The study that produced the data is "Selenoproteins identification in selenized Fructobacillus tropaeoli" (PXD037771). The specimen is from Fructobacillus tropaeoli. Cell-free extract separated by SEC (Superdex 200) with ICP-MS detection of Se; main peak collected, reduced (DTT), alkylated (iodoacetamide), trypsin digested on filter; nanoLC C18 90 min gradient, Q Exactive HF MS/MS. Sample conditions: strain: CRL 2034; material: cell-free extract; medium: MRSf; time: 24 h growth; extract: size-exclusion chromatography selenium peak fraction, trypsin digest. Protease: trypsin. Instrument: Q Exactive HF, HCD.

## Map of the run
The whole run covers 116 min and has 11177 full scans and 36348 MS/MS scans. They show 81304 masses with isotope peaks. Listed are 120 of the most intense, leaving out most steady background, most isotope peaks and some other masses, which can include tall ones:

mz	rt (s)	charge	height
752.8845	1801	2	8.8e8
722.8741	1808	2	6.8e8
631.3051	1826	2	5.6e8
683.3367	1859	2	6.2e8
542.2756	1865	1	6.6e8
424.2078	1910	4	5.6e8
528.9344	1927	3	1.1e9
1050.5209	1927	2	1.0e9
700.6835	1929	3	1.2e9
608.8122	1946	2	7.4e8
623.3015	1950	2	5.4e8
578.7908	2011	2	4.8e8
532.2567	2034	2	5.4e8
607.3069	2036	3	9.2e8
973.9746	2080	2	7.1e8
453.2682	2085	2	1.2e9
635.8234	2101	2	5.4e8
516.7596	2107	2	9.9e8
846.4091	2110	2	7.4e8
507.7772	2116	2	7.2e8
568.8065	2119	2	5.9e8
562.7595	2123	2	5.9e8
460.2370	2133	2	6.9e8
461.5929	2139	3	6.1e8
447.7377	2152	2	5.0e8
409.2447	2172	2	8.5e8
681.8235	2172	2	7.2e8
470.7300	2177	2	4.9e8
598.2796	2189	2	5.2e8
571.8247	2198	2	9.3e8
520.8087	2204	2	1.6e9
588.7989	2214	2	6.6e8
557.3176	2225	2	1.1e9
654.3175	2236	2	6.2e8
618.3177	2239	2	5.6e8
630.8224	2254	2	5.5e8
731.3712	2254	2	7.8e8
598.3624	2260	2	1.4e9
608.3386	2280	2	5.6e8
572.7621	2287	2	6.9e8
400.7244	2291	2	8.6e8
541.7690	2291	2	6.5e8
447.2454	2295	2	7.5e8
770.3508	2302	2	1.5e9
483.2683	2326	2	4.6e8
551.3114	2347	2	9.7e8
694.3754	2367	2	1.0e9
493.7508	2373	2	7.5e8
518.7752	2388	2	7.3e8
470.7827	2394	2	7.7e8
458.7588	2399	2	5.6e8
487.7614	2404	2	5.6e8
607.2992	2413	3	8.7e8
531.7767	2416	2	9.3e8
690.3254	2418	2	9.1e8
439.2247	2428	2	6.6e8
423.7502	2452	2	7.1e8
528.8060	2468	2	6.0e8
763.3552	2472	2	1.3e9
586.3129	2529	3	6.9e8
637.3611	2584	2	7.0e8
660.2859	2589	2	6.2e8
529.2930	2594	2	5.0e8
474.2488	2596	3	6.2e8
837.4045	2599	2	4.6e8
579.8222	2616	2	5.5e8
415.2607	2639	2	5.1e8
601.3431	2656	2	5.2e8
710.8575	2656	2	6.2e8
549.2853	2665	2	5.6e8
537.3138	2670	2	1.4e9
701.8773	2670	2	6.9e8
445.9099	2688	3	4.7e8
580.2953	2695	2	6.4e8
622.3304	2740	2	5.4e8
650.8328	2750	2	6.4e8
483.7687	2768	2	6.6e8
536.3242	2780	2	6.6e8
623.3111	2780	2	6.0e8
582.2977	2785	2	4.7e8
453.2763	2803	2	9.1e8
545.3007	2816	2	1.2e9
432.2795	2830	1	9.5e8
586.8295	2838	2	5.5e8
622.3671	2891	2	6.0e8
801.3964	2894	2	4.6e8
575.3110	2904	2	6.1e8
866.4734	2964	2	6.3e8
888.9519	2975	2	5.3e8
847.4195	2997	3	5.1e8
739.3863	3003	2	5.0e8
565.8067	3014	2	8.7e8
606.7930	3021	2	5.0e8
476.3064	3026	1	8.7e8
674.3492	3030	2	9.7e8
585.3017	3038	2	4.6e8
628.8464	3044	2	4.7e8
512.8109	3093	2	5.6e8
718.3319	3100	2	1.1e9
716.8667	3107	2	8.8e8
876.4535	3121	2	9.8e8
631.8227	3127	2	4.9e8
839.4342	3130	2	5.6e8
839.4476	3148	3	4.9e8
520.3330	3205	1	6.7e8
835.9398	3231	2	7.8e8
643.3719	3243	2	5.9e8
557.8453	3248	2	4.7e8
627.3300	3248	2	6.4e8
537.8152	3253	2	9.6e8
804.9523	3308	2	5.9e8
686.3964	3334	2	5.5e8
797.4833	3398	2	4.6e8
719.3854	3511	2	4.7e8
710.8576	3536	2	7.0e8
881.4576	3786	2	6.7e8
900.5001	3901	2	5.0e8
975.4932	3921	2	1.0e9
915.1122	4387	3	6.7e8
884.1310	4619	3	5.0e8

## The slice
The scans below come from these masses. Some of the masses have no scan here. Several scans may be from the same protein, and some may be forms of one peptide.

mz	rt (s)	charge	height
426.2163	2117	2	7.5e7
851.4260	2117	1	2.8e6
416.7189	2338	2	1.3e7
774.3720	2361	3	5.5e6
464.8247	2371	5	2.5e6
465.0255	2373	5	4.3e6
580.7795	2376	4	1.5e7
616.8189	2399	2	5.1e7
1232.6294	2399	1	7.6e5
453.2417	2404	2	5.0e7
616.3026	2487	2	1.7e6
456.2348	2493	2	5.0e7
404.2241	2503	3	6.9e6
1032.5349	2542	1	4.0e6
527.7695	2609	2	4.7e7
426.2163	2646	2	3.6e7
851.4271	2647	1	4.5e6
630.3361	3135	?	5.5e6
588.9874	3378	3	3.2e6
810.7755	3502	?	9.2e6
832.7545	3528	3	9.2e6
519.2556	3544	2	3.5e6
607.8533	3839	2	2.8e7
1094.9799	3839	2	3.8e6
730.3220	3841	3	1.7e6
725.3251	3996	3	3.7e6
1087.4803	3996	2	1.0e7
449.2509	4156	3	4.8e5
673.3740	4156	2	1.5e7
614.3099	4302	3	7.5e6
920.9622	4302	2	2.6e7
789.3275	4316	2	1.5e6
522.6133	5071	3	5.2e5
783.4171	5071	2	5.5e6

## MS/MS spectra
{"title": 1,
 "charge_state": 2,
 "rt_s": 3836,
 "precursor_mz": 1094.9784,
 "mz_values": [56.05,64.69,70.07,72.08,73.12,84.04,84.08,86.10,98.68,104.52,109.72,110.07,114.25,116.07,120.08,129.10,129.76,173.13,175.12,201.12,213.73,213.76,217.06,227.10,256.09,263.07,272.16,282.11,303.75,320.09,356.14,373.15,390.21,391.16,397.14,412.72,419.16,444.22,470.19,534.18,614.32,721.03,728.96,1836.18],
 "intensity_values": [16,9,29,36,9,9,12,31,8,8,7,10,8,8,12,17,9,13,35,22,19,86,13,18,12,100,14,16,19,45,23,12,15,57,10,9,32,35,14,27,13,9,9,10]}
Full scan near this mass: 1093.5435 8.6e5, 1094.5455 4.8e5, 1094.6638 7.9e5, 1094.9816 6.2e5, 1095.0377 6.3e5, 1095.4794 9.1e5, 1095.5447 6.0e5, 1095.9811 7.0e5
Candidates:
#1 M(ox)DGVDPEEYSAFAFGLGPDR	0.90
Annotated peaks: [(263.07, "b2"), (391.16, "a4"), (320.09, "b3"), (72.08, "imm(V)"), (444.22, "y4"), (175.12, "y1"), (419.16, "b4"), (86.10, "imm(L/I)"), (70.07, "imm(P)"), (534.18, "b5"), (356.14, "int(PEE)"), (227.10, "int(PE)"), (470.19, "b5-CH4SO"), (614.32, "y6"), (120.08, "imm(F)"), (256.09, "b3-CH4SO"), (84.04, "imm(E-H2O)")]

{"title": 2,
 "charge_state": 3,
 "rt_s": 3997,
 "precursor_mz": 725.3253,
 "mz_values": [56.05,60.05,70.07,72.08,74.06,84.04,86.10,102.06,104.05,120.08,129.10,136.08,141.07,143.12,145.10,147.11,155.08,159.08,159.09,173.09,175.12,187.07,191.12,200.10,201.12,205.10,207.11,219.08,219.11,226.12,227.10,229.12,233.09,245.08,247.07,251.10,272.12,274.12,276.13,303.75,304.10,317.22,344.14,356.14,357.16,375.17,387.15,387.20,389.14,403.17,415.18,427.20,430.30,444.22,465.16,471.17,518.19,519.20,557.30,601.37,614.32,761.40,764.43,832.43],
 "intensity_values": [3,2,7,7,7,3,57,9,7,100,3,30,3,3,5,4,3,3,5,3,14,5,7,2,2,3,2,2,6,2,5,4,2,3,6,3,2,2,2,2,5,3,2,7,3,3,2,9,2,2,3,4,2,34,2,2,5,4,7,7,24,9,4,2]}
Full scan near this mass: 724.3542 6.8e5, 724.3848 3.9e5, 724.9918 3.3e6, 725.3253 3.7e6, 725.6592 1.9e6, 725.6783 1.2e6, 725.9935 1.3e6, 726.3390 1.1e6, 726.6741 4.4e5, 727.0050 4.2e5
Candidates:
#1 MDGVDPEEYSAFAFGLGPDR isolated at M+1	0.99
Annotated peaks: [(120.08, "imm(F)"), (86.10, "imm(L/I)"), (444.22, "y4"), (136.08, "imm(Y)"), (614.32, "y6"), (175.12, "y1"), (102.06, "imm(E)"), (761.40, "y7"), (387.20, "y3"), (557.30, "y5"), (191.12, "int(AF-CO)"), (70.07, "imm(P)"), (104.05, "imm(M)"), (356.14, "int(PEE)"), (72.08, "imm(V)"), (219.11, "int(AF)"), (247.07, "b2"), (227.10, "int(PE)"), (304.10, "b3"), (518.19, "b5"), (427.20, "y4-NH3"), (159.08, "int(SA)"), (84.04, "imm(E-H2O)"), (141.07, "int(SA-H2O)"), (375.17, "a4"), (155.08, "int(GP)"), (251.10, "int(YS)"), (205.10, "int(FG)"), (233.09, "int(YS-H2O)"), (832.43, "y8"), (471.17, "int(DPEE)"), (276.13, "int(AFG)"), (387.15, "int(DGVD)"), (272.12, "int(DGV)"), (403.17, "b4"), (60.05, "imm(S)"), (219.08, "a2")]

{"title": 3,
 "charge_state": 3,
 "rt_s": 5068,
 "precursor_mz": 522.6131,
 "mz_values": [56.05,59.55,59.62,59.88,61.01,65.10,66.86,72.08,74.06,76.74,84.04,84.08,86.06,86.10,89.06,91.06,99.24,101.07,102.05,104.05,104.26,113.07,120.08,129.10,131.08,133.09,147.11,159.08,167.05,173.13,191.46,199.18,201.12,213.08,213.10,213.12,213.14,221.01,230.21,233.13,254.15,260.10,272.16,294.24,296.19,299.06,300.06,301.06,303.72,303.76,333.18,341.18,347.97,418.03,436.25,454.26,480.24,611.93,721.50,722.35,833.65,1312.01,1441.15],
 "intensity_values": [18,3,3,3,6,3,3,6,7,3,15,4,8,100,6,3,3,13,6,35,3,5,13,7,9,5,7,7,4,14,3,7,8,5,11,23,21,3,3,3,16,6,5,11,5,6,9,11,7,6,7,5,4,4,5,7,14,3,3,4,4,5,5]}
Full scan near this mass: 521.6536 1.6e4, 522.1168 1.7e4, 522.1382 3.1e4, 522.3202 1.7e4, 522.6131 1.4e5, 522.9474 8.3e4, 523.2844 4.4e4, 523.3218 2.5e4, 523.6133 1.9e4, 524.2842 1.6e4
Candidates:
#1 GTLLSIMQELFGEK	0.90
Annotated peaks: [(86.10, "imm(L/I)"), (104.05, "imm(M)"), (254.15, "b3-H2O"), (84.04, "imm(E-H2O)"), (480.24, "y4"), (173.13, "int(LS-CO)"), (101.07, "imm(Q)"), (120.08, "imm(F)"), (131.08, "a2"), (201.12, "int(LS)"), (333.18, "y3"), (159.08, "b2"), (147.11, "y1"), (129.10, "y1-H2O"), (74.06, "y1²⁺"), (454.26, "b5-H2O"), (102.05, "imm(E)"), (260.10, "int(MQ)"), (272.16, "b3"), (84.08, "imm(K-NH3)")]

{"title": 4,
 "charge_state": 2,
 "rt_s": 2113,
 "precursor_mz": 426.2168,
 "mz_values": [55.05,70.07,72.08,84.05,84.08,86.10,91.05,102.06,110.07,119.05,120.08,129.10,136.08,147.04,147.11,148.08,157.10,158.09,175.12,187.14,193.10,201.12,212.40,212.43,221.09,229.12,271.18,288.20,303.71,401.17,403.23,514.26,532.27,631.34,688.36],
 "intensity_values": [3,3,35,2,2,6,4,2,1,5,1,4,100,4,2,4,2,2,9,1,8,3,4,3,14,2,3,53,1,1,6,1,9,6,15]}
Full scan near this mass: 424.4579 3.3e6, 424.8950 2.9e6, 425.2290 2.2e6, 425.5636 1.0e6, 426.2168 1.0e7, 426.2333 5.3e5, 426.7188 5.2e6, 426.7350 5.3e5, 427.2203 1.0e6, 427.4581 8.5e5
Candidates:
#1 YGVEDIR	0.99
Annotated peaks: [(136.08, "imm(Y)"), (288.20, "y2"), (72.08, "imm(V)"), (688.36, "y6"), (221.09, "b2"), (532.27, "y4"), (175.12, "y1"), (193.10, "a2"), (86.10, "imm(L/I)"), (631.34, "y5"), (403.23, "y3"), (129.10, "int(GV-CO)"), (201.12, "int(VE-CO)"), (271.18, "y2-NH3"), (84.05, "imm(E-H2O)"), (157.10, "int(GV)"), (102.06, "imm(E)"), (229.12, "int(VE)"), (158.09, "y1-NH3"), (514.26, "y4-H2O"), (401.17, "int(GVED)")]

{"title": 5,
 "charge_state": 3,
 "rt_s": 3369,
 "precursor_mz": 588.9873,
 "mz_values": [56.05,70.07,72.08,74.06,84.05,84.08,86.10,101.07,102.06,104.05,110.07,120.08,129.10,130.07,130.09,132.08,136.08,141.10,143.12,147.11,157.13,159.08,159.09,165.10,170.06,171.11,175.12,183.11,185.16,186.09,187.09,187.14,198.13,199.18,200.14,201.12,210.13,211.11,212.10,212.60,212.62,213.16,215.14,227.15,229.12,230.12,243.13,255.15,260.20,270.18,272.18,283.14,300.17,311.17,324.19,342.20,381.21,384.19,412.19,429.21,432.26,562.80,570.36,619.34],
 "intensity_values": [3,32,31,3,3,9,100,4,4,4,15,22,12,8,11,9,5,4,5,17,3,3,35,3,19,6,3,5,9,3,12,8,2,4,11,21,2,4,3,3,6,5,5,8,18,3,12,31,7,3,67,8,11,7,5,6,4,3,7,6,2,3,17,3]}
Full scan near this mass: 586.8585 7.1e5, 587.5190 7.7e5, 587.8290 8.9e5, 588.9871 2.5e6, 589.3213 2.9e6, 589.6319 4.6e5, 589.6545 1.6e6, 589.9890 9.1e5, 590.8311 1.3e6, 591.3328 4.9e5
Candidates:
#1 WIEVLGAGMTHPNVLK	0.90
Annotated peaks: [(86.10, "imm(L/I)"), (272.18, "a2"), (159.09, "imm(W)"), (70.07, "imm(P)"), (72.08, "imm(V)"), (201.12, "int(EV-CO)"), (229.12, "int(EV)"), (147.11, "y1"), (570.36, "y5"), (110.07, "imm(H)"), (129.10, "y1-H2O"), (243.13, "int(IE)"), (300.17, "b2"), (130.09, "y1-NH3"), (185.16, "int(VL-CO)"), (84.08, "imm(K-NH3)"), (260.20, "y2"), (311.17, "int(PNV)"), (429.21, "b3"), (342.20, "int(IEV)"), (171.11, "int(LG)"), (215.14, "int(IE-CO)"), (324.19, "int(IEV-H2O)"), (213.16, "int(VL)"), (143.12, "int(LG-CO)"), (104.05, "imm(M)"), (102.06, "imm(E)"), (211.11, "int(EV-H2O)"), (84.05, "imm(E-H2O)"), (74.06, "y1²⁺"), (186.09, "int(GAG)"), (212.10, "int(PN)"), (270.18, "int(VLG)"), (562.80, "y11²⁺"), (619.34, "y12²⁺")]

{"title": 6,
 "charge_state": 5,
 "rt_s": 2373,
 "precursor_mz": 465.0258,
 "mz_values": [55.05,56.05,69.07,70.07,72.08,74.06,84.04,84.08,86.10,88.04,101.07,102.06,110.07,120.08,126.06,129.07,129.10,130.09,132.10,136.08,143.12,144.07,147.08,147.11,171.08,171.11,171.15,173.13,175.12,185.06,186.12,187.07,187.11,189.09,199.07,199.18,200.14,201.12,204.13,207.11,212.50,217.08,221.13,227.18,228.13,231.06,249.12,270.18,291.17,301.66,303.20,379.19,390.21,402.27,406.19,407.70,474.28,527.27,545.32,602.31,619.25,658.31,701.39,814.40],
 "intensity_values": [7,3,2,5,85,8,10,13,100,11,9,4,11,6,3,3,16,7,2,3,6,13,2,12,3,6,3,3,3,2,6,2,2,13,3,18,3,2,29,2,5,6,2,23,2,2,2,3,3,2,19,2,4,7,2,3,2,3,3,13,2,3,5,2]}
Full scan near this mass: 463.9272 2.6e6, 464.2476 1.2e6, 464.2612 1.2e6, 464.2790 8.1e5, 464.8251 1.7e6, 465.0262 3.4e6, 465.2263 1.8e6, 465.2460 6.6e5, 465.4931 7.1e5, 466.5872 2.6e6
Candidates:
#1 DTDDATHSHQFHQVEGLVVGK isolated at M+1	0.90
Annotated peaks: [(86.10, "imm(L/I)"), (72.08, "imm(V)"), (204.13, "y2"), (303.20, "y3"), (129.10, "y1-H2O"), (189.09, "a2"), (84.08, "imm(K-NH3)"), (147.11, "y1"), (110.07, "imm(H)"), (88.04, "a1"), (84.04, "imm(E-H2O)"), (101.07, "imm(Q)"), (74.06, "y1²⁺"), (130.09, "y1-NH3"), (402.27, "y4"), (120.08, "imm(F)"), (186.12, "y2-H2O"), (143.12, "int(GL-CO)"), (217.08, "b2"), (171.11, "int(GL)"), (102.06, "imm(E)"), (200.14, "int(QV-CO)"), (199.07, "b2-H2O"), (270.18, "int(GLV)"), (619.25, "b11-H2O²⁺"), (187.07, "int(DA)"), (187.11, "y2-NH3"), (228.13, "int(QV)"), (231.06, "int(DD)")]

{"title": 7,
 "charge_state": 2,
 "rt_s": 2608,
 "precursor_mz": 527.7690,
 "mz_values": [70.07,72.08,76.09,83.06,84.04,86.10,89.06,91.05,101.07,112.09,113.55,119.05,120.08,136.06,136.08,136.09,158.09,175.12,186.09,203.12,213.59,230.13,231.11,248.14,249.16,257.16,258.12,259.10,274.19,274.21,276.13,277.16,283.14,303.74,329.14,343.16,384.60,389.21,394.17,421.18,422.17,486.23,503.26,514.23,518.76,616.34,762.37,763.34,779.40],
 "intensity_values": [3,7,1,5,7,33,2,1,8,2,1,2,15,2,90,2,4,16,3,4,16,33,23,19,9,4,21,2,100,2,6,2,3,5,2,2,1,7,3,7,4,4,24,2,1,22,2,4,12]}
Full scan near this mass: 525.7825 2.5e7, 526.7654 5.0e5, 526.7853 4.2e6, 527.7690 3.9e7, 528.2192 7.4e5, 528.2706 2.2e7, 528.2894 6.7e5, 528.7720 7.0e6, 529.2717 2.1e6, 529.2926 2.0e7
Candidates:
#1 QFYLNDVR	0.99
Annotated peaks: [(274.19, "y2"), (136.08, "imm(Y)"), (86.10, "imm(L/I)"), (503.26, "y4"), (616.34, "y5"), (258.12, "b2-H2O"), (248.14, "a2"), (175.12, "y1"), (120.08, "imm(F)"), (779.40, "y6"), (249.16, "int(YL-CO)"), (101.07, "a1"), (84.04, "imm(Q-NH3)"), (72.08, "imm(V)"), (421.18, "b3-H2O"), (389.21, "y3"), (276.13, "b2"), (763.34, "b6-H2O"), (486.23, "y4-NH3"), (158.09, "y1-NH3"), (422.17, "b3-NH3"), (257.16, "y2-NH3"), (277.16, "int(YL)"), (259.10, "b2-NH3"), (329.14, "int(NDV)"), (112.09, "imm(R-NH3)"), (343.16, "int(LND)"), (762.37, "y6-NH3"), (518.76, "prec-H2O²⁺")]

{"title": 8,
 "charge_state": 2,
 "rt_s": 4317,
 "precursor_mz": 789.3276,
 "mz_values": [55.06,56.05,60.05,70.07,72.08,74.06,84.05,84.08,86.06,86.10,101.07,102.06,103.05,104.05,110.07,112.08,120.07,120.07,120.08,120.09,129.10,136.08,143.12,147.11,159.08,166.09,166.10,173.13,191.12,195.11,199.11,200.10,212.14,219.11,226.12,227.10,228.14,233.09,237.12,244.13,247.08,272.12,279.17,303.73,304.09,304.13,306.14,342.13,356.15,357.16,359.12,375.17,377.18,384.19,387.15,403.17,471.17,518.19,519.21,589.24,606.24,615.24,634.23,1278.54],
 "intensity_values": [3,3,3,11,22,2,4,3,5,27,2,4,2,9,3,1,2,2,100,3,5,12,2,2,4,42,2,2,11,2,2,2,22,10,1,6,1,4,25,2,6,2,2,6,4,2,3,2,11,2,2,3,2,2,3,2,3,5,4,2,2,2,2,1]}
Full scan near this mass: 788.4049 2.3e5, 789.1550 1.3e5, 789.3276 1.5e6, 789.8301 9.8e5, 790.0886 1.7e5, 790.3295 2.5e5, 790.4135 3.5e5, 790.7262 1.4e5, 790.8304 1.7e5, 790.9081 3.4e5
Candidates:
#1 MDGVDPEEYSAFAF	0.99
Annotated peaks: [(120.08, "imm(F)"), (166.09, "y1"), (237.12, "y2"), (72.08, "imm(V)"), (136.08, "imm(Y)"), (70.07, "imm(P)"), (356.15, "int(PEE)"), (219.11, "y2-H2O"), (104.05, "imm(M)"), (247.08, "b2"), (227.10, "int(PE)"), (518.19, "b5"), (102.06, "imm(E)"), (304.09, "b3"), (519.21, "int(PEEY)"), (84.05, "imm(E-H2O)"), (159.08, "int(SA)"), (387.15, "int(DGVD)"), (60.05, "imm(S)"), (471.17, "int(DPEE)"), (375.17, "a4"), (306.14, "int(SAF)"), (342.13, "int(DPE)"), (272.12, "int(DGV)"), (403.17, "b4"), (384.19, "y3"), (199.11, "int(PE-CO)"), (606.24, "int(PEEYS)"), (377.18, "int(SAFA)"), (615.24, "b6")]

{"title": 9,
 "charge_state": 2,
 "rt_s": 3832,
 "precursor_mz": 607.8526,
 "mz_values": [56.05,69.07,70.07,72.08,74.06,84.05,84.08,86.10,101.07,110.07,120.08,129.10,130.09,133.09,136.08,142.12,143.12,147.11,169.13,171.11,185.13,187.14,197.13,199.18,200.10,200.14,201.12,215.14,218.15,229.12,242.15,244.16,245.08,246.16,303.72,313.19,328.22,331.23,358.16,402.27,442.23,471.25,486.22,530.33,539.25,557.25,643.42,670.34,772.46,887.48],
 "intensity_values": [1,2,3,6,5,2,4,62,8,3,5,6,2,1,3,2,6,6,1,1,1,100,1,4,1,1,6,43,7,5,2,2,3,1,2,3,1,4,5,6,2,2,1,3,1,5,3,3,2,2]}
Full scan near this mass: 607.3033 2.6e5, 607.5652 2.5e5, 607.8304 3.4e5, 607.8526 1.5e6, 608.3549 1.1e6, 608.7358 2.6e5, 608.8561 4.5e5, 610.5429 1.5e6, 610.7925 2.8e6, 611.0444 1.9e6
Candidates:
#1 TLIDELQAIAK	0.99
Annotated peaks: [(187.14, "a2"), (86.10, "imm(L/I)"), (215.14, "b2"), (101.07, "imm(Q)"), (218.15, "y2"), (402.27, "y4"), (201.12, "y2-NH3"), (129.10, "y1-H2O"), (147.11, "y1"), (229.12, "int(ID)"), (74.06, "a1"), (358.16, "int(IDE)"), (331.23, "y3"), (84.08, "imm(K-NH3)"), (643.42, "y6"), (245.08, "int(DE)"), (313.19, "int(LQA)"), (530.33, "y5"), (84.05, "imm(E-H2O)"), (130.09, "y1-NH3"), (442.23, "int(ELQA)"), (772.46, "y7"), (242.15, "int(LQ)"), (471.25, "int(LIDE)"), (887.48, "y8"), (200.14, "y2-H2O"), (197.13, "b2-H2O"), (328.22, "b3"), (200.10, "int(QA)"), (185.13, "int(AI)"), (486.22, "int(DELQ)")]

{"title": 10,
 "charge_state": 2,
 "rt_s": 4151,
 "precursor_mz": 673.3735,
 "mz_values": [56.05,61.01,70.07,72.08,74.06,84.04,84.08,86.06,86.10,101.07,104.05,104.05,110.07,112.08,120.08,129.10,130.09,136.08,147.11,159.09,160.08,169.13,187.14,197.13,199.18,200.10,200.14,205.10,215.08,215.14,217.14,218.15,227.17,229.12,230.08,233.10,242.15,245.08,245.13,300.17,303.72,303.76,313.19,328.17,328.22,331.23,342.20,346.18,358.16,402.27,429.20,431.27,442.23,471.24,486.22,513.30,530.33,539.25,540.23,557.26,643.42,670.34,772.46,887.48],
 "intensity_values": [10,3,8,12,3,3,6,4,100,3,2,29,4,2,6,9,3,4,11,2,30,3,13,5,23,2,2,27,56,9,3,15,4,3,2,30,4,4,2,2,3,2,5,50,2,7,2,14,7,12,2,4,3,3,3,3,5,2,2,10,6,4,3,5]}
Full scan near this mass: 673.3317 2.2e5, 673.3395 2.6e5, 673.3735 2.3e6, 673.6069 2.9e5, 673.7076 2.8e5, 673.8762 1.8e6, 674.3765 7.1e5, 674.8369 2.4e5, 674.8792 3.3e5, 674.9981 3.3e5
Compared with scan 9, this peptide measures about 131.04 Da heavier. The peaks in common include scan 9's y1, y2, y3, y4, y5, y6, y7 and y8. Shifted by that mass: that scan's b2 to 346.18 (b3 here).
Candidates:
#1 MTLIDELQAIAK	0.99
Annotated peaks: [(86.10, "imm(L/I)"), (215.08, "b2-H2O"), (328.17, "b3-H2O"), (233.10, "b2"), (104.05, "imm(M)"), (205.10, "a2"), (199.18, "int(LI-CO)"), (218.15, "y2"), (346.18, "b3"), (187.14, "int(TL-CO)"), (402.27, "y4"), (147.11, "y1"), (129.10, "y1-H2O"), (215.14, "int(TL)"), (358.16, "int(IDE)"), (331.23, "y3"), (84.08, "imm(K-NH3)"), (643.42, "y6"), (530.33, "y5"), (197.13, "int(TL-H2O)"), (313.19, "int(LQA)"), (887.48, "y8"), (227.17, "int(LI)"), (245.08, "int(DE)"), (242.15, "int(LQ)"), (130.09, "y1-NH3"), (486.22, "int(DELQ)"), (101.07, "imm(Q)"), (84.04, "imm(E-H2O)"), (772.46, "y7"), (229.12, "int(ID)"), (513.30, "y5-NH3"), (74.06, "imm(T)"), (442.23, "int(ELQA)"), (471.24, "int(LIDE)"), (200.14, "y2-H2O"), (200.10, "int(QA)"), (342.20, "int(LID)")]

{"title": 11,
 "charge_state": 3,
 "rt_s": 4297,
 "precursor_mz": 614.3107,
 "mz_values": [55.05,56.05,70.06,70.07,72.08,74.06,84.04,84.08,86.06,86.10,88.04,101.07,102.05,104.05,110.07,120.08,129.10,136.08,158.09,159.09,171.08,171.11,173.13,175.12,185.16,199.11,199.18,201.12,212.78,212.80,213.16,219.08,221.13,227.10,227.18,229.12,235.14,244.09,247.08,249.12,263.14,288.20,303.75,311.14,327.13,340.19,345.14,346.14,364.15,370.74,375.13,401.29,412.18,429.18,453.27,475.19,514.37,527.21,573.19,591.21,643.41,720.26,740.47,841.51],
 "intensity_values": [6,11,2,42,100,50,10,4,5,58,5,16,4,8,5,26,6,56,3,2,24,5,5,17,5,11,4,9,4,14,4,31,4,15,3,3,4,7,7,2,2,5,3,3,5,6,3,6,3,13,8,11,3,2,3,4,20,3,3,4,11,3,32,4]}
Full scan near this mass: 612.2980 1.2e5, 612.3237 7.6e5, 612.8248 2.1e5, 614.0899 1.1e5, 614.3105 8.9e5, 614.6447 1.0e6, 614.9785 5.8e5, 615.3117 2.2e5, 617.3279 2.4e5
Candidates:
#1 DMQDTFYVTPEILLR	0.99
Annotated peaks: [(72.08, "imm(V)"), (86.10, "imm(L/I)"), (136.08, "imm(Y)"), (74.06, "imm(T)"), (70.07, "imm(P)"), (740.47, "y6"), (219.08, "a2"), (120.08, "imm(F)"), (514.37, "y4"), (175.12, "y1"), (101.07, "imm(Q)"), (227.10, "int(PE)"), (370.74, "y6²⁺"), (199.11, "int(TP)"), (401.29, "y3"), (643.41, "y5"), (84.04, "imm(E-H2O)"), (201.12, "int(VT)"), (375.13, "b3"), (104.05, "imm(M)"), (244.09, "int(QD)"), (247.08, "b2"), (340.19, "int(PEI)"), (327.13, "int(QDT-H2O)"), (88.04, "a1"), (288.20, "y2"), (173.13, "int(VT-CO)"), (171.11, "int(TP-CO)"), (235.14, "int(YV-CO)"), (199.18, "int(IL-CO)"), (102.05, "imm(E)"), (221.13, "int(TF-CO)"), (591.21, "b5"), (841.51, "y7"), (720.26, "b6-H2O"), (527.21, "int(DTFY)"), (453.27, "int(PEIL)"), (345.14, "int(QDT)"), (158.09, "y1-NH3"), (311.14, "int(FY)"), (412.18, "int(TFY)"), (227.18, "int(IL)"), (573.19, "b5-H2O"), (263.14, "int(YV)"), (249.12, "int(TF)")]

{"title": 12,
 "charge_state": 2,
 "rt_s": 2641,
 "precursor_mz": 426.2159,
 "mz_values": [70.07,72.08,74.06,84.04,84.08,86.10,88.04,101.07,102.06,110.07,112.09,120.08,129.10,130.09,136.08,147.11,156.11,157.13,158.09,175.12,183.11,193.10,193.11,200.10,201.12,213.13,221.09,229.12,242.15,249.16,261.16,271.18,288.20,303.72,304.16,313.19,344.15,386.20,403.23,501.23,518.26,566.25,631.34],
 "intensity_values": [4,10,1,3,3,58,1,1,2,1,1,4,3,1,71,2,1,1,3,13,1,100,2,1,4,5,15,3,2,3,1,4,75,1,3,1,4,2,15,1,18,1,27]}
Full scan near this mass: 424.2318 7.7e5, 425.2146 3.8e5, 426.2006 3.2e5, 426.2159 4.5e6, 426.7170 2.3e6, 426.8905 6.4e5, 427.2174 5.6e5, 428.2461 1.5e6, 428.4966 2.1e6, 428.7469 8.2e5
The same precursor as scan 4, but 9 min later. Shared peaks include that scan's b2, y1, y2, y3 and y5.
Candidates:
#1 YGVEDIR	0.95
Annotated peaks: [(193.10, "a2"), (288.20, "y2"), (136.08, "imm(Y)"), (86.10, "imm(L/I)"), (631.34, "y5"), (403.23, "y3"), (221.09, "b2"), (175.12, "y1"), (72.08, "imm(V)"), (344.15, "int(VED)"), (201.12, "int(VE-CO)"), (271.18, "y2-NH3"), (158.09, "y1-NH3"), (84.04, "imm(E-H2O)"), (229.12, "int(VE)"), (386.20, "y3-NH3"), (102.06, "imm(E)"), (88.04, "imm(D)"), (112.09, "imm(R-NH3)")]

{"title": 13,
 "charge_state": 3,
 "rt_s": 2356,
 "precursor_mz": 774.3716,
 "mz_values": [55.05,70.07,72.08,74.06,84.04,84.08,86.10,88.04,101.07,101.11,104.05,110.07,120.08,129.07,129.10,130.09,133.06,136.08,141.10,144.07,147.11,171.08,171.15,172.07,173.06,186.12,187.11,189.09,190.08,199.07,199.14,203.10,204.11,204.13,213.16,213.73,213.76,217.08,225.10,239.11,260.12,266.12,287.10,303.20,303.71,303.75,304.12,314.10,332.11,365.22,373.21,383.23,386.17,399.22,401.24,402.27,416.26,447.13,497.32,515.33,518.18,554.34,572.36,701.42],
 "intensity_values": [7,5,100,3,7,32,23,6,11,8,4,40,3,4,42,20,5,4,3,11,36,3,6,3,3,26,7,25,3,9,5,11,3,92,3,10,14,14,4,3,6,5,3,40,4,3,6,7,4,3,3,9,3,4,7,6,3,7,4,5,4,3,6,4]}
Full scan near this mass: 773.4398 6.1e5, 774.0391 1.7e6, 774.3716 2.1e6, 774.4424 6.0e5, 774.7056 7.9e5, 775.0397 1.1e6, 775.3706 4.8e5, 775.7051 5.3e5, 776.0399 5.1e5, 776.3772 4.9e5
Candidates:
#1 DTDDATHSHQFHQVEGLVVGK isolated at M+1	0.90
Annotated peaks: [(72.08, "imm(V)"), (204.13, "y2"), (129.10, "y1-H2O"), (303.20, "y3"), (110.07, "imm(H)"), (147.11, "y1"), (84.08, "imm(K-NH3)"), (186.12, "y2-H2O"), (189.09, "a2"), (86.10, "imm(L/I)"), (130.09, "y1-NH3"), (217.08, "b2"), (101.07, "imm(Q)"), (199.07, "b2-H2O"), (101.11, "imm(K)"), (314.10, "b3-H2O"), (447.13, "b4"), (187.11, "y2-NH3"), (84.04, "imm(E-H2O)"), (402.27, "y4"), (88.04, "a1"), (171.15, "int(VV-CO)"), (266.12, "int(HQ)"), (199.14, "int(VV)"), (399.22, "int(VEGL)"), (332.11, "b3"), (225.10, "int(HS)"), (518.18, "b5"), (701.42, "y7"), (213.16, "int(LV)"), (239.11, "int(TH)"), (74.06, "y1²⁺"), (120.08, "imm(F)")]

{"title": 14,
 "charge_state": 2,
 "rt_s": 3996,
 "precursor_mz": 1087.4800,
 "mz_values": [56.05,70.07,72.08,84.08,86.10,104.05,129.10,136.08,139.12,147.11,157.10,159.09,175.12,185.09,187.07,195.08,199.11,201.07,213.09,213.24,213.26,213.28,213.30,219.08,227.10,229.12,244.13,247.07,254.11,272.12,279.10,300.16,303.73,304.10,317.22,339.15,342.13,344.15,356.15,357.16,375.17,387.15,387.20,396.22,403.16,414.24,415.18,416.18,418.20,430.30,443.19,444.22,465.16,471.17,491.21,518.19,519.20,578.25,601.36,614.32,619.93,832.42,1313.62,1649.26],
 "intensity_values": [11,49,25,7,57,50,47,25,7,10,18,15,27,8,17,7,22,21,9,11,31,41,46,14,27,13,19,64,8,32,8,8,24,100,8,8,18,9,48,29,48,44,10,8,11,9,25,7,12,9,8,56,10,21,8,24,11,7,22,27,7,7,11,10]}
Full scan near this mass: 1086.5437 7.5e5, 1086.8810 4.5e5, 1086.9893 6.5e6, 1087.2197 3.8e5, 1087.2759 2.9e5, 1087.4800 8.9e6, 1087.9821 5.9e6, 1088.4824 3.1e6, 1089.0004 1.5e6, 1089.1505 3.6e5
Candidates:
#1 MDGVDPEEYSAFAFGLGPDR isolated at M+1	0.90
Annotated peaks: [(304.10, "b3"), (247.07, "b2"), (86.10, "imm(L/I)"), (444.22, "y4"), (104.05, "imm(M)"), (70.07, "imm(P)"), (375.17, "a4"), (356.15, "int(PEE)"), (387.15, "int(DGVD)"), (272.12, "int(DGV)"), (614.32, "y6"), (175.12, "y1"), (136.08, "imm(Y)"), (72.08, "imm(V)"), (518.19, "b5"), (471.17, "int(DPEE)"), (342.13, "int(DPE)"), (219.08, "a2"), (403.16, "b4"), (387.20, "y3")]

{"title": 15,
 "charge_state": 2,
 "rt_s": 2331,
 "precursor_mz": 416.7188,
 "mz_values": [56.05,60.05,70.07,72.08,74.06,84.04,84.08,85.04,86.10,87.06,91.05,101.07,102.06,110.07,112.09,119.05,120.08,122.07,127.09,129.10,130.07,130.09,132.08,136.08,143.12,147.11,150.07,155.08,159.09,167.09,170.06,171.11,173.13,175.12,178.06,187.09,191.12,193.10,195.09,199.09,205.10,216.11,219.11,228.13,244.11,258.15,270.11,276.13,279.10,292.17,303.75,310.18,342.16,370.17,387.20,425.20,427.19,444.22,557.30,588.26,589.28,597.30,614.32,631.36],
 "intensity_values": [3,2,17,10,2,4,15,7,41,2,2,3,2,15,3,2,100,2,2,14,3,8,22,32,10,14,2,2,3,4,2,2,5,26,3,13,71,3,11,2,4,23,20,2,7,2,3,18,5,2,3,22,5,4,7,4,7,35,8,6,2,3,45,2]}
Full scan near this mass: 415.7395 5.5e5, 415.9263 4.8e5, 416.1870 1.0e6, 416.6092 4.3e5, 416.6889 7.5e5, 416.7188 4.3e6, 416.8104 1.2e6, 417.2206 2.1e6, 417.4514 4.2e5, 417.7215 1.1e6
Relative to scan 1, this peptide measures about 1356.52 Da lighter. Shared peaks include that scan's y1, y4 and y6.
Candidates:
#1 AFGLGPDR	0.98
Annotated peaks: [(120.08, "imm(F)"), (191.12, "a2"), (614.32, "y6"), (86.10, "imm(L/I)"), (444.22, "y4"), (175.12, "y1"), (219.11, "b2"), (276.13, "b3"), (70.07, "imm(P)"), (143.12, "int(GL-CO)"), (557.30, "y5"), (427.19, "y4-NH3"), (387.20, "y3"), (205.10, "int(FG)"), (370.17, "y3-NH3"), (270.11, "int(GPD)"), (597.30, "y6-NH3"), (112.09, "imm(R-NH3)"), (127.09, "int(GP-CO)"), (171.11, "int(GL)"), (155.08, "int(GP)"), (228.13, "int(GLG)")]

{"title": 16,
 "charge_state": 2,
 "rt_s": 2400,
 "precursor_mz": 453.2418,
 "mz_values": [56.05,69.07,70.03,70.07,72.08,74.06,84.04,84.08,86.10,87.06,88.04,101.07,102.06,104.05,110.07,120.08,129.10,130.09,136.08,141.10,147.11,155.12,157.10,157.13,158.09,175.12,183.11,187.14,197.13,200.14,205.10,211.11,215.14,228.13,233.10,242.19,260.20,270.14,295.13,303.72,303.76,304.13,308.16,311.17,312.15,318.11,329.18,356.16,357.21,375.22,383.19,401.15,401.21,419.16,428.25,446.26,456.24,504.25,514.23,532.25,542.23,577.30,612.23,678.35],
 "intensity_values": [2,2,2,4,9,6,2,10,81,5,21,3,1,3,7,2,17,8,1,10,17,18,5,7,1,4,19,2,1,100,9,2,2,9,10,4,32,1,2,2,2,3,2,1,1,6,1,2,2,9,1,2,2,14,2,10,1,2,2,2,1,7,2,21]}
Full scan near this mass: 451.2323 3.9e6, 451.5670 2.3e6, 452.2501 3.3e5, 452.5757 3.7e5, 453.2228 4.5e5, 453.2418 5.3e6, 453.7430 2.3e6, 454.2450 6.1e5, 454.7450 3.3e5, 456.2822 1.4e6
Candidates:
#1 NITMADLK	0.99
Annotated peaks: [(200.14, "a2"), (86.10, "imm(L/I)"), (260.20, "y2"), (678.35, "y6"), (88.04, "imm(D)"), (147.11, "y1"), (129.10, "y1-H2O"), (419.16, "int(TMAD)"), (446.26, "y4"), (233.10, "int(TM)"), (84.08, "imm(K-NH3)"), (228.13, "b2"), (375.22, "y3"), (205.10, "int(TM-CO)"), (130.09, "y1-NH3"), (577.30, "y5"), (74.06, "imm(T)"), (318.11, "int(MAD)"), (87.06, "a1"), (242.19, "y2-H2O"), (104.05, "imm(M)"), (304.13, "int(TMA)"), (357.21, "y3-H2O"), (428.25, "y4-H2O"), (215.14, "int(IT)"), (187.14, "int(IT-CO)"), (514.23, "b5-NH3"), (211.11, "b2-NH3"), (197.13, "int(IT-H2O)"), (311.17, "b3-H2O"), (312.15, "b3-NH3"), (329.18, "b3")]

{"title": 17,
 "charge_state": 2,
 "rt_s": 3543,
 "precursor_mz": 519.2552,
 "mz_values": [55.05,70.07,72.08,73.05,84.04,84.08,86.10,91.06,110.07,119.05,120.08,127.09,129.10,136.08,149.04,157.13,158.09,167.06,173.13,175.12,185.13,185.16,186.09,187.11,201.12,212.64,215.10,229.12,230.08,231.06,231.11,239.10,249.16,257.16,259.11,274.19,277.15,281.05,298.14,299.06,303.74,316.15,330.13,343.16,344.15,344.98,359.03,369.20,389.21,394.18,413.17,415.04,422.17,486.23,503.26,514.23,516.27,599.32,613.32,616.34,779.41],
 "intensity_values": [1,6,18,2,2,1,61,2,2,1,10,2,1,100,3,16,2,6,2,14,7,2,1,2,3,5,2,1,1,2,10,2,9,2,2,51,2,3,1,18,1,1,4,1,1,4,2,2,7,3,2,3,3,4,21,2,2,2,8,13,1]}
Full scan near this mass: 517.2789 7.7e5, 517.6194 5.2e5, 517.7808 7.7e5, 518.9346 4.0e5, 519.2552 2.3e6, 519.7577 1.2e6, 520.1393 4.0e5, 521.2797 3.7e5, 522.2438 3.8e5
Relative to scan 7, the neutral mass is about 17.03 Da lighter. The peaks in common include scan 7's y1, y2, y3, y4, y5 and y6. Moved by the same mass: that scan's b2 to 259.11.
Candidates:
#1 (pyro)-QFYLNDVR	0.99
Annotated peaks: [(136.08, "imm(Y)"), (86.10, "imm(L/I)"), (274.19, "y2"), (503.26, "y4"), (72.08, "imm(V)"), (175.12, "y1"), (616.34, "y5"), (231.11, "a2"), (120.08, "imm(F)"), (249.16, "int(YL-CO)"), (389.21, "y3"), (486.23, "y4-NH3"), (394.18, "a3"), (422.17, "b3"), (259.11, "b2"), (599.32, "y5-NH3"), (257.16, "y2-NH3"), (187.11, "int(DV-CO)"), (158.09, "y1-NH3"), (215.10, "int(DV)"), (277.15, "int(YL)"), (84.04, "a1"), (779.41, "y6"), (343.16, "int(LND)"), (230.08, "int(ND)")]

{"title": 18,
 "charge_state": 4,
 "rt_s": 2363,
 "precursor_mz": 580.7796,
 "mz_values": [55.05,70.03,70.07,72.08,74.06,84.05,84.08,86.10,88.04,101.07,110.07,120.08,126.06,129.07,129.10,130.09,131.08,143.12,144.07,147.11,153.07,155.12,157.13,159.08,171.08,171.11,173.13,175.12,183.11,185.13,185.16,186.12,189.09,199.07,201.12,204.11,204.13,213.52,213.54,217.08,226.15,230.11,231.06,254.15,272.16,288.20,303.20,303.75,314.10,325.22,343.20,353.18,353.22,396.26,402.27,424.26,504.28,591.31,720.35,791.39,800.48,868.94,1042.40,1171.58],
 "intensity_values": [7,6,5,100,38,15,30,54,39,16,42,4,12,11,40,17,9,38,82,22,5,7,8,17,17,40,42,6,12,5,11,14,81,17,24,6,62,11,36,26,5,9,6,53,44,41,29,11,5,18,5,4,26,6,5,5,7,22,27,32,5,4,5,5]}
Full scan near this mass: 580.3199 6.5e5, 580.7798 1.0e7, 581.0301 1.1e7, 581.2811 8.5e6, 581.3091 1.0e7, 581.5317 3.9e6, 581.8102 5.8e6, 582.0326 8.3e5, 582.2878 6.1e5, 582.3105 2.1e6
Candidates:
#1 DTDDATHSHQFHQVEGLVVGK	0.90
Annotated peaks: [(72.08, "imm(V)"), (189.09, "a2"), (204.13, "y2"), (86.10, "imm(L/I)"), (110.07, "imm(H)"), (129.10, "y1-H2O"), (88.04, "a1"), (74.06, "y1²⁺"), (84.08, "imm(K-NH3)"), (303.20, "y3"), (217.08, "b2"), (147.11, "y1"), (199.07, "b2-H2O"), (130.09, "y1-NH3"), (101.07, "imm(Q)"), (84.05, "imm(E-H2O)"), (186.12, "y2-H2O"), (314.10, "b3-H2O"), (402.27, "y4"), (800.48, "y8"), (120.08, "imm(F)")]
Probably mixed in: GLTVAESTDLR/2 at m/z 581.31, with b2 171.11, y1 175.12, b3 272.16, y2 288.20, y4 504.28, y5 591.31, y6 720.35, y7 791.39

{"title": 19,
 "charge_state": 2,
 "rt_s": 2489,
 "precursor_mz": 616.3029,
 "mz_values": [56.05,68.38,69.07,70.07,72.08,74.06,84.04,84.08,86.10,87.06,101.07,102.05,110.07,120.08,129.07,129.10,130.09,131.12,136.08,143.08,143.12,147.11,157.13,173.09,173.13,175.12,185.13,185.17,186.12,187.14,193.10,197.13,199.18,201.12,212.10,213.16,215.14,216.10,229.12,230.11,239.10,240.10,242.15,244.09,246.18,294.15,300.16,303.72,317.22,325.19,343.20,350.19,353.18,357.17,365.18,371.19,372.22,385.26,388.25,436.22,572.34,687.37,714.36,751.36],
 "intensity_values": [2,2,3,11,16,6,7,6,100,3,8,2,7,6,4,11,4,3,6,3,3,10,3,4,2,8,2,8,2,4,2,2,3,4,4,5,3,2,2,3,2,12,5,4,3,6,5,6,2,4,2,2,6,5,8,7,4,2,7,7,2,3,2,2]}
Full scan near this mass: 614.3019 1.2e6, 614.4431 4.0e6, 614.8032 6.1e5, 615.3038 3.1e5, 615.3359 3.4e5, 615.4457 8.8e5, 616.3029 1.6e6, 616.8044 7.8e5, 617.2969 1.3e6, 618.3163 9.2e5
Candidates:
#1 (pyro)-QQIQDSLAAM(ox)K	0.99
Annotated peaks: [(86.10, "imm(L/I)"), (240.10, "b2"), (129.10, "y1-H2O"), (147.11, "y1"), (101.07, "imm(Q)"), (365.18, "y3"), (84.04, "a1"), (436.22, "y4"), (294.15, "y2"), (84.08, "imm(K-NH3)"), (353.18, "b3"), (357.17, "int(IQD)"), (242.15, "int(QI)"), (325.19, "a3"), (212.10, "a2"), (201.12, "int(SL)"), (130.09, "y1-NH3"), (244.09, "int(QD)"), (372.22, "y4-CH4SO"), (687.37, "y7-CH4SO"), (143.08, "int(AA)"), (157.13, "int(LA-CO)"), (216.10, "int(QD-CO)"), (185.13, "int(LA)"), (173.13, "int(SL-CO)"), (572.34, "y6-CH4SO"), (343.20, "int(SLAA)"), (751.36, "y7")]

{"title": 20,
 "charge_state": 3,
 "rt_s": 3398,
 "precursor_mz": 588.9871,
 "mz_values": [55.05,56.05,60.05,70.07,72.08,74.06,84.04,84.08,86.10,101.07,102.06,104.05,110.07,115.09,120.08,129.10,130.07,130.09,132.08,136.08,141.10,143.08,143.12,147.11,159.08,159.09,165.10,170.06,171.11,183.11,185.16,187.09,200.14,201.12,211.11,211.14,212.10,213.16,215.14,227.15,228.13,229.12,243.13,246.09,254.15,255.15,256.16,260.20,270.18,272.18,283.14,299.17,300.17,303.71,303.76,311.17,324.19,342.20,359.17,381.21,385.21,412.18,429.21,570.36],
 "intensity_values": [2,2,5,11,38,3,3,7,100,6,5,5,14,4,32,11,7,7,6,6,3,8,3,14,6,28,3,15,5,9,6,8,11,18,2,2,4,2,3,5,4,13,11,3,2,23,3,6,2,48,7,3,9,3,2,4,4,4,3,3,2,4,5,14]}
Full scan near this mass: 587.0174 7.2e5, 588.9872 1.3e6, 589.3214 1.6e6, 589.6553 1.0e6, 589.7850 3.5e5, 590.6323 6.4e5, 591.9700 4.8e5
The same precursor as scan 5 and at about the same time. The peaks in common include that scan's b2, b3, y1, y1²⁺, y2 and y5.
Candidates:
#1 WIEVLGAGMTHPNVLK	0.90
Annotated peaks: [(86.10, "imm(L/I)"), (272.18, "a2"), (72.08, "imm(V)"), (159.09, "imm(W)"), (201.12, "int(EV-CO)"), (570.36, "y5"), (147.11, "y1"), (110.07, "imm(H)"), (229.12, "int(EV)"), (243.13, "int(IE)"), (129.10, "y1-H2O"), (70.07, "imm(P)"), (300.17, "b2"), (130.09, "y1-NH3"), (84.08, "imm(K-NH3)"), (260.20, "y2"), (185.16, "int(VL-CO)"), (102.06, "imm(E)"), (104.05, "imm(M)"), (429.21, "b3"), (171.11, "int(LG)"), (342.20, "int(IEV)"), (311.17, "int(PNV)"), (324.19, "int(IEV-H2O)"), (212.10, "int(PN)"), (215.14, "int(IE-CO)"), (143.12, "int(LG-CO)"), (84.04, "imm(E-H2O)"), (74.06, "y1²⁺"), (299.17, "int(LGAG)"), (213.16, "int(VL)"), (270.18, "int(VLG)"), (211.11, "int(EV-H2O)")]

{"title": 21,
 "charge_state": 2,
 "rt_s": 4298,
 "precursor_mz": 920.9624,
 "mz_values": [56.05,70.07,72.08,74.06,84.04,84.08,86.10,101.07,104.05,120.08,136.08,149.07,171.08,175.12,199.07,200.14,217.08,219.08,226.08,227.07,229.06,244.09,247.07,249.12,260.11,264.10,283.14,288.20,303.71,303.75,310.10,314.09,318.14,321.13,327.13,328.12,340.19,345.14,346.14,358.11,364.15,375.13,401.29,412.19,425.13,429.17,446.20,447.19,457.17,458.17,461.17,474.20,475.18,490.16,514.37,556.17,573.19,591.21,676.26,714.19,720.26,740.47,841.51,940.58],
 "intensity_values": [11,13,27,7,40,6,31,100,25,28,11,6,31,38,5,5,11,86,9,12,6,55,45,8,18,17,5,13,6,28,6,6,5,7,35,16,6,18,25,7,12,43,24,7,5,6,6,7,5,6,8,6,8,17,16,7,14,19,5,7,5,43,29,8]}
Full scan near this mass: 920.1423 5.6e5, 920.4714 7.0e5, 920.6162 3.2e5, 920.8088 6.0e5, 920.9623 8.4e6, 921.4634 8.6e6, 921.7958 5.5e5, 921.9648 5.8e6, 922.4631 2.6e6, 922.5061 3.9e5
The same neutral mass as scan 11, in a different charge state and at about the same time. Recurring here: scan 11's b3, b5, y1, y2, y3, y4, y6 and y7.
Candidates:
#1 DMQDTFYVTPEILLR	0.99
Annotated peaks: [(101.07, "imm(Q)"), (219.08, "a2"), (244.09, "int(QD)"), (247.07, "b2"), (375.13, "b3"), (740.47, "y6"), (84.04, "imm(E-H2O)"), (175.12, "y1"), (327.13, "int(QDT-H2O)"), (86.10, "imm(L/I)"), (841.51, "y7"), (120.08, "imm(F)"), (72.08, "imm(V)"), (346.14, "int(DTF-H2O)"), (104.05, "imm(M)"), (401.29, "y3"), (591.21, "b5"), (345.14, "int(QDT)"), (260.11, "int(MQ)"), (490.16, "b4"), (514.37, "y4"), (573.19, "b5-H2O"), (70.07, "imm(P)"), (288.20, "y2"), (364.15, "int(DTF)"), (136.08, "imm(Y)"), (217.08, "int(DT)"), (249.12, "int(TF)"), (940.58, "y8"), (74.06, "imm(T)"), (412.19, "int(TFY)"), (358.11, "b3-NH3"), (229.06, "b2-H2O"), (340.19, "int(PEI)"), (199.07, "int(DT-H2O)"), (720.26, "b6-H2O")]

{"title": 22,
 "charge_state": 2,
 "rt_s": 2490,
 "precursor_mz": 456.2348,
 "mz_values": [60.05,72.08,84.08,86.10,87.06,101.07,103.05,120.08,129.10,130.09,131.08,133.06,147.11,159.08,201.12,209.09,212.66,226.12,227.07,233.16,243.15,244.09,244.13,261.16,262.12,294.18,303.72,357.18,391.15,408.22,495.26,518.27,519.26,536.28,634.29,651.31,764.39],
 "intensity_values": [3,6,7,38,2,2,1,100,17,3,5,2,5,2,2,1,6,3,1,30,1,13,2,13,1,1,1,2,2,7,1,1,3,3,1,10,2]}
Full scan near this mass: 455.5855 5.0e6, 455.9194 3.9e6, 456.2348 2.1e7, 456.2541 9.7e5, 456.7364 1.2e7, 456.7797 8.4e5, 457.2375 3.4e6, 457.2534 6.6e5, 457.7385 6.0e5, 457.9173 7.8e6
Candidates:
#1 FLDQFNK	0.99
Annotated peaks: [(120.08, "imm(F)"), (86.10, "imm(L/I)"), (233.16, "a2"), (129.10, "y1-H2O"), (261.16, "b2"), (244.09, "int(DQ)"), (651.31, "b5"), (84.08, "imm(K-NH3)"), (408.22, "y3"), (147.11, "y1"), (536.28, "y4"), (130.09, "y1-NH3"), (519.26, "y4-NH3"), (87.06, "imm(N)"), (764.39, "y6"), (357.18, "int(LDQ)"), (101.07, "imm(Q)"), (244.13, "y2-NH3"), (262.12, "int(FN)"), (518.27, "y4-H2O"), (243.15, "b2-H2O"), (634.29, "b5-NH3")]

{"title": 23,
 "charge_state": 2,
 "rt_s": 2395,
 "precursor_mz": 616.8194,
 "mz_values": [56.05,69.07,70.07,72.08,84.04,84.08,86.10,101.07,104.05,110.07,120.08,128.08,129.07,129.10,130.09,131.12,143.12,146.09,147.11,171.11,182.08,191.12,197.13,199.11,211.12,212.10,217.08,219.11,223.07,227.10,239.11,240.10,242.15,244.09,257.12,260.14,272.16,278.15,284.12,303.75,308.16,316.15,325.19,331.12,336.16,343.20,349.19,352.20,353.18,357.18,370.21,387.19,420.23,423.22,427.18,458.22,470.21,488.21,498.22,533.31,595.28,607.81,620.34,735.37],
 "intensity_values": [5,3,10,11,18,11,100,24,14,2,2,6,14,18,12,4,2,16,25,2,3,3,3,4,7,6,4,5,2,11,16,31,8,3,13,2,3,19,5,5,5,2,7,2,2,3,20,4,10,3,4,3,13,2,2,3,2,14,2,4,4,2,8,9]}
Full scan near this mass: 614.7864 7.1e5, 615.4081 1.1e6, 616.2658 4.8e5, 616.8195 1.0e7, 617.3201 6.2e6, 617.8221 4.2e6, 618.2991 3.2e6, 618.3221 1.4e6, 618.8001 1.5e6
Candidates:
#1 QQIQDSLAAMK	0.99
Annotated peaks: [(86.10, "imm(L/I)"), (240.10, "b2-NH3"), (147.11, "y1"), (101.07, "a1"), (349.19, "y3"), (278.15, "y2"), (84.04, "imm(Q-NH3)"), (129.10, "y1-H2O"), (239.11, "b2-H2O"), (104.05, "imm(M)"), (420.23, "y4"), (257.12, "b2"), (130.09, "y1-NH3"), (84.08, "imm(K-NH3)"), (353.18, "b3-NH3"), (735.37, "y7"), (242.15, "int(QI)"), (620.34, "y6"), (352.20, "b3-H2O"), (595.28, "b5-H2O"), (370.21, "b3"), (533.31, "y5"), (244.09, "int(QD)"), (272.16, "int(SLA)"), (387.19, "int(DSLA)"), (357.18, "int(IQD)"), (343.20, "int(SLAA)"), (607.81, "prec-H2O²⁺"), (331.12, "int(QDS)"), (260.14, "y2-H2O"), (316.15, "int(DSL)"), (423.22, "y8-H2O²⁺")]

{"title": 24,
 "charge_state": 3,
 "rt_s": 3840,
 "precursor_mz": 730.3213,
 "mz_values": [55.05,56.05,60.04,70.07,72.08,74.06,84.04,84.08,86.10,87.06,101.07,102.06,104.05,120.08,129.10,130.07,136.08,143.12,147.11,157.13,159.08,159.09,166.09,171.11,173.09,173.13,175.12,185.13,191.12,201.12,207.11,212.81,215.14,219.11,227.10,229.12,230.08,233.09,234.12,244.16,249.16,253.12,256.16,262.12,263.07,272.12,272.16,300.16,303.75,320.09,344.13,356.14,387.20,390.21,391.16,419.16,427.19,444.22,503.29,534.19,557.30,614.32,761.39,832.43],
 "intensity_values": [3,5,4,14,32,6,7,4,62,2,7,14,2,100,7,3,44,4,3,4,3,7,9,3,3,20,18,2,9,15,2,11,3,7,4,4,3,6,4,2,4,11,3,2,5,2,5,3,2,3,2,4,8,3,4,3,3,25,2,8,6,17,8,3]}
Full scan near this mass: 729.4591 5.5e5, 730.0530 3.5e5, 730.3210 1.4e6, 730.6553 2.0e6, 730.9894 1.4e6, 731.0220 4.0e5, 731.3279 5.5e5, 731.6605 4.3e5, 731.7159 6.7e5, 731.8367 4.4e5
The same neutral mass as scan 1, in a different charge state and at about the same time. Recurring here: scan 1's b2, b3, b4, b5, y1, y4 and y6.
Candidates:
#1 M(ox)DGVDPEEYSAFAFGLGPDR	0.99
Annotated peaks: [(120.08, "imm(F)"), (86.10, "imm(L/I)"), (136.08, "imm(Y)"), (72.08, "imm(V)"), (444.22, "y4"), (175.12, "y1"), (614.32, "y6"), (70.07, "imm(P)"), (102.06, "imm(E)"), (191.12, "int(AF-CO)"), (534.19, "b5"), (761.39, "y7"), (387.20, "y3"), (219.11, "int(AF)"), (84.04, "imm(E-H2O)"), (557.30, "y5"), (263.07, "b2"), (391.16, "a4"), (60.04, "imm(S)"), (227.10, "int(PE)"), (356.14, "int(PEE)"), (143.12, "int(GL-CO)"), (171.11, "int(GL)"), (427.19, "y4-NH3"), (832.43, "y8"), (419.16, "b4"), (320.09, "b3"), (159.08, "int(SA)"), (104.05, "imm(M)"), (272.12, "int(DGV)")]

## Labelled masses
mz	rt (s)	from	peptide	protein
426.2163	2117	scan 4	YGVEDIR	pheS
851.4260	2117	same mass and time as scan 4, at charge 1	YGVEDIR	pheS
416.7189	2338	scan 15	AFGLGPDR	pheS
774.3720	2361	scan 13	DTDDATHSHQFHQVEGLVVGK isolated at M+1	pheS
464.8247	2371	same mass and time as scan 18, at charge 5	DTDDATHSHQFHQVEGLVVGK	pheS
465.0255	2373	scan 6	DTDDATHSHQFHQVEGLVVGK isolated at M+1	pheS
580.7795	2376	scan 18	DTDDATHSHQFHQVEGLVVGK	pheS
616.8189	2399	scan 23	QQIQDSLAAMK	pheS
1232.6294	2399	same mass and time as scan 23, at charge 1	QQIQDSLAAMK	pheS
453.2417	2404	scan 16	NITMADLK	pheS
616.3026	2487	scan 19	(pyro)-QQIQDSLAAM(ox)K	pheS
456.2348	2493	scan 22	FLDQFNK	pheS
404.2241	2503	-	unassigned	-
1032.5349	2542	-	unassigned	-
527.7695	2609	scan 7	QFYLNDVR	pheS
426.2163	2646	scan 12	YGVEDIR	pheS
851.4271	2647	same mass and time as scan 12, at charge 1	YGVEDIR	pheS
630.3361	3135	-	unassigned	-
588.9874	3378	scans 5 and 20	WIEVLGAGMTHPNVLK	pheS
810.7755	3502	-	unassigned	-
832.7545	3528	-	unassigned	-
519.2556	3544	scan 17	(pyro)-QFYLNDVR	pheS
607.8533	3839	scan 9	TLIDELQAIAK	pheS
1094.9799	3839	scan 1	M(ox)DGVDPEEYSAFAFGLGPDR	pheS
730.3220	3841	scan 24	M(ox)DGVDPEEYSAFAFGLGPDR	pheS
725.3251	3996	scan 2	MDGVDPEEYSAFAFGLGPDR isolated at M+1	pheS
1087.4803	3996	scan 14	MDGVDPEEYSAFAFGLGPDR isolated at M+1	pheS
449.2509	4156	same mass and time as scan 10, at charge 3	MTLIDELQAIAK	pheS
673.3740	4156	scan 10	MTLIDELQAIAK	pheS
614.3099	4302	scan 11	DMQDTFYVTPEILLR	pheS
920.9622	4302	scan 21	DMQDTFYVTPEILLR	pheS
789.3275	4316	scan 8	MDGVDPEEYSAFAF	pheS
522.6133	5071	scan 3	GTLLSIMQELFGEK	pheS
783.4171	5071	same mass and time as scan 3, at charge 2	GTLLSIMQELFGEK	pheS

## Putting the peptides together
- Scans 1, 2, 3, 4, 5, 6, 7, 8, 9, 10, 11, 12, 13, 14, 15, 16, 17, 18, 19, 20, 21, 22, 23 and 24: 14 peptides of Phenylalanine--tRNA ligase alpha subunit (pheS, A0A3F3HGZ0). These scans cover residues 1-12, 66-76, 158-172, 205-247, 284-319 and 325-346 of its 349 residues.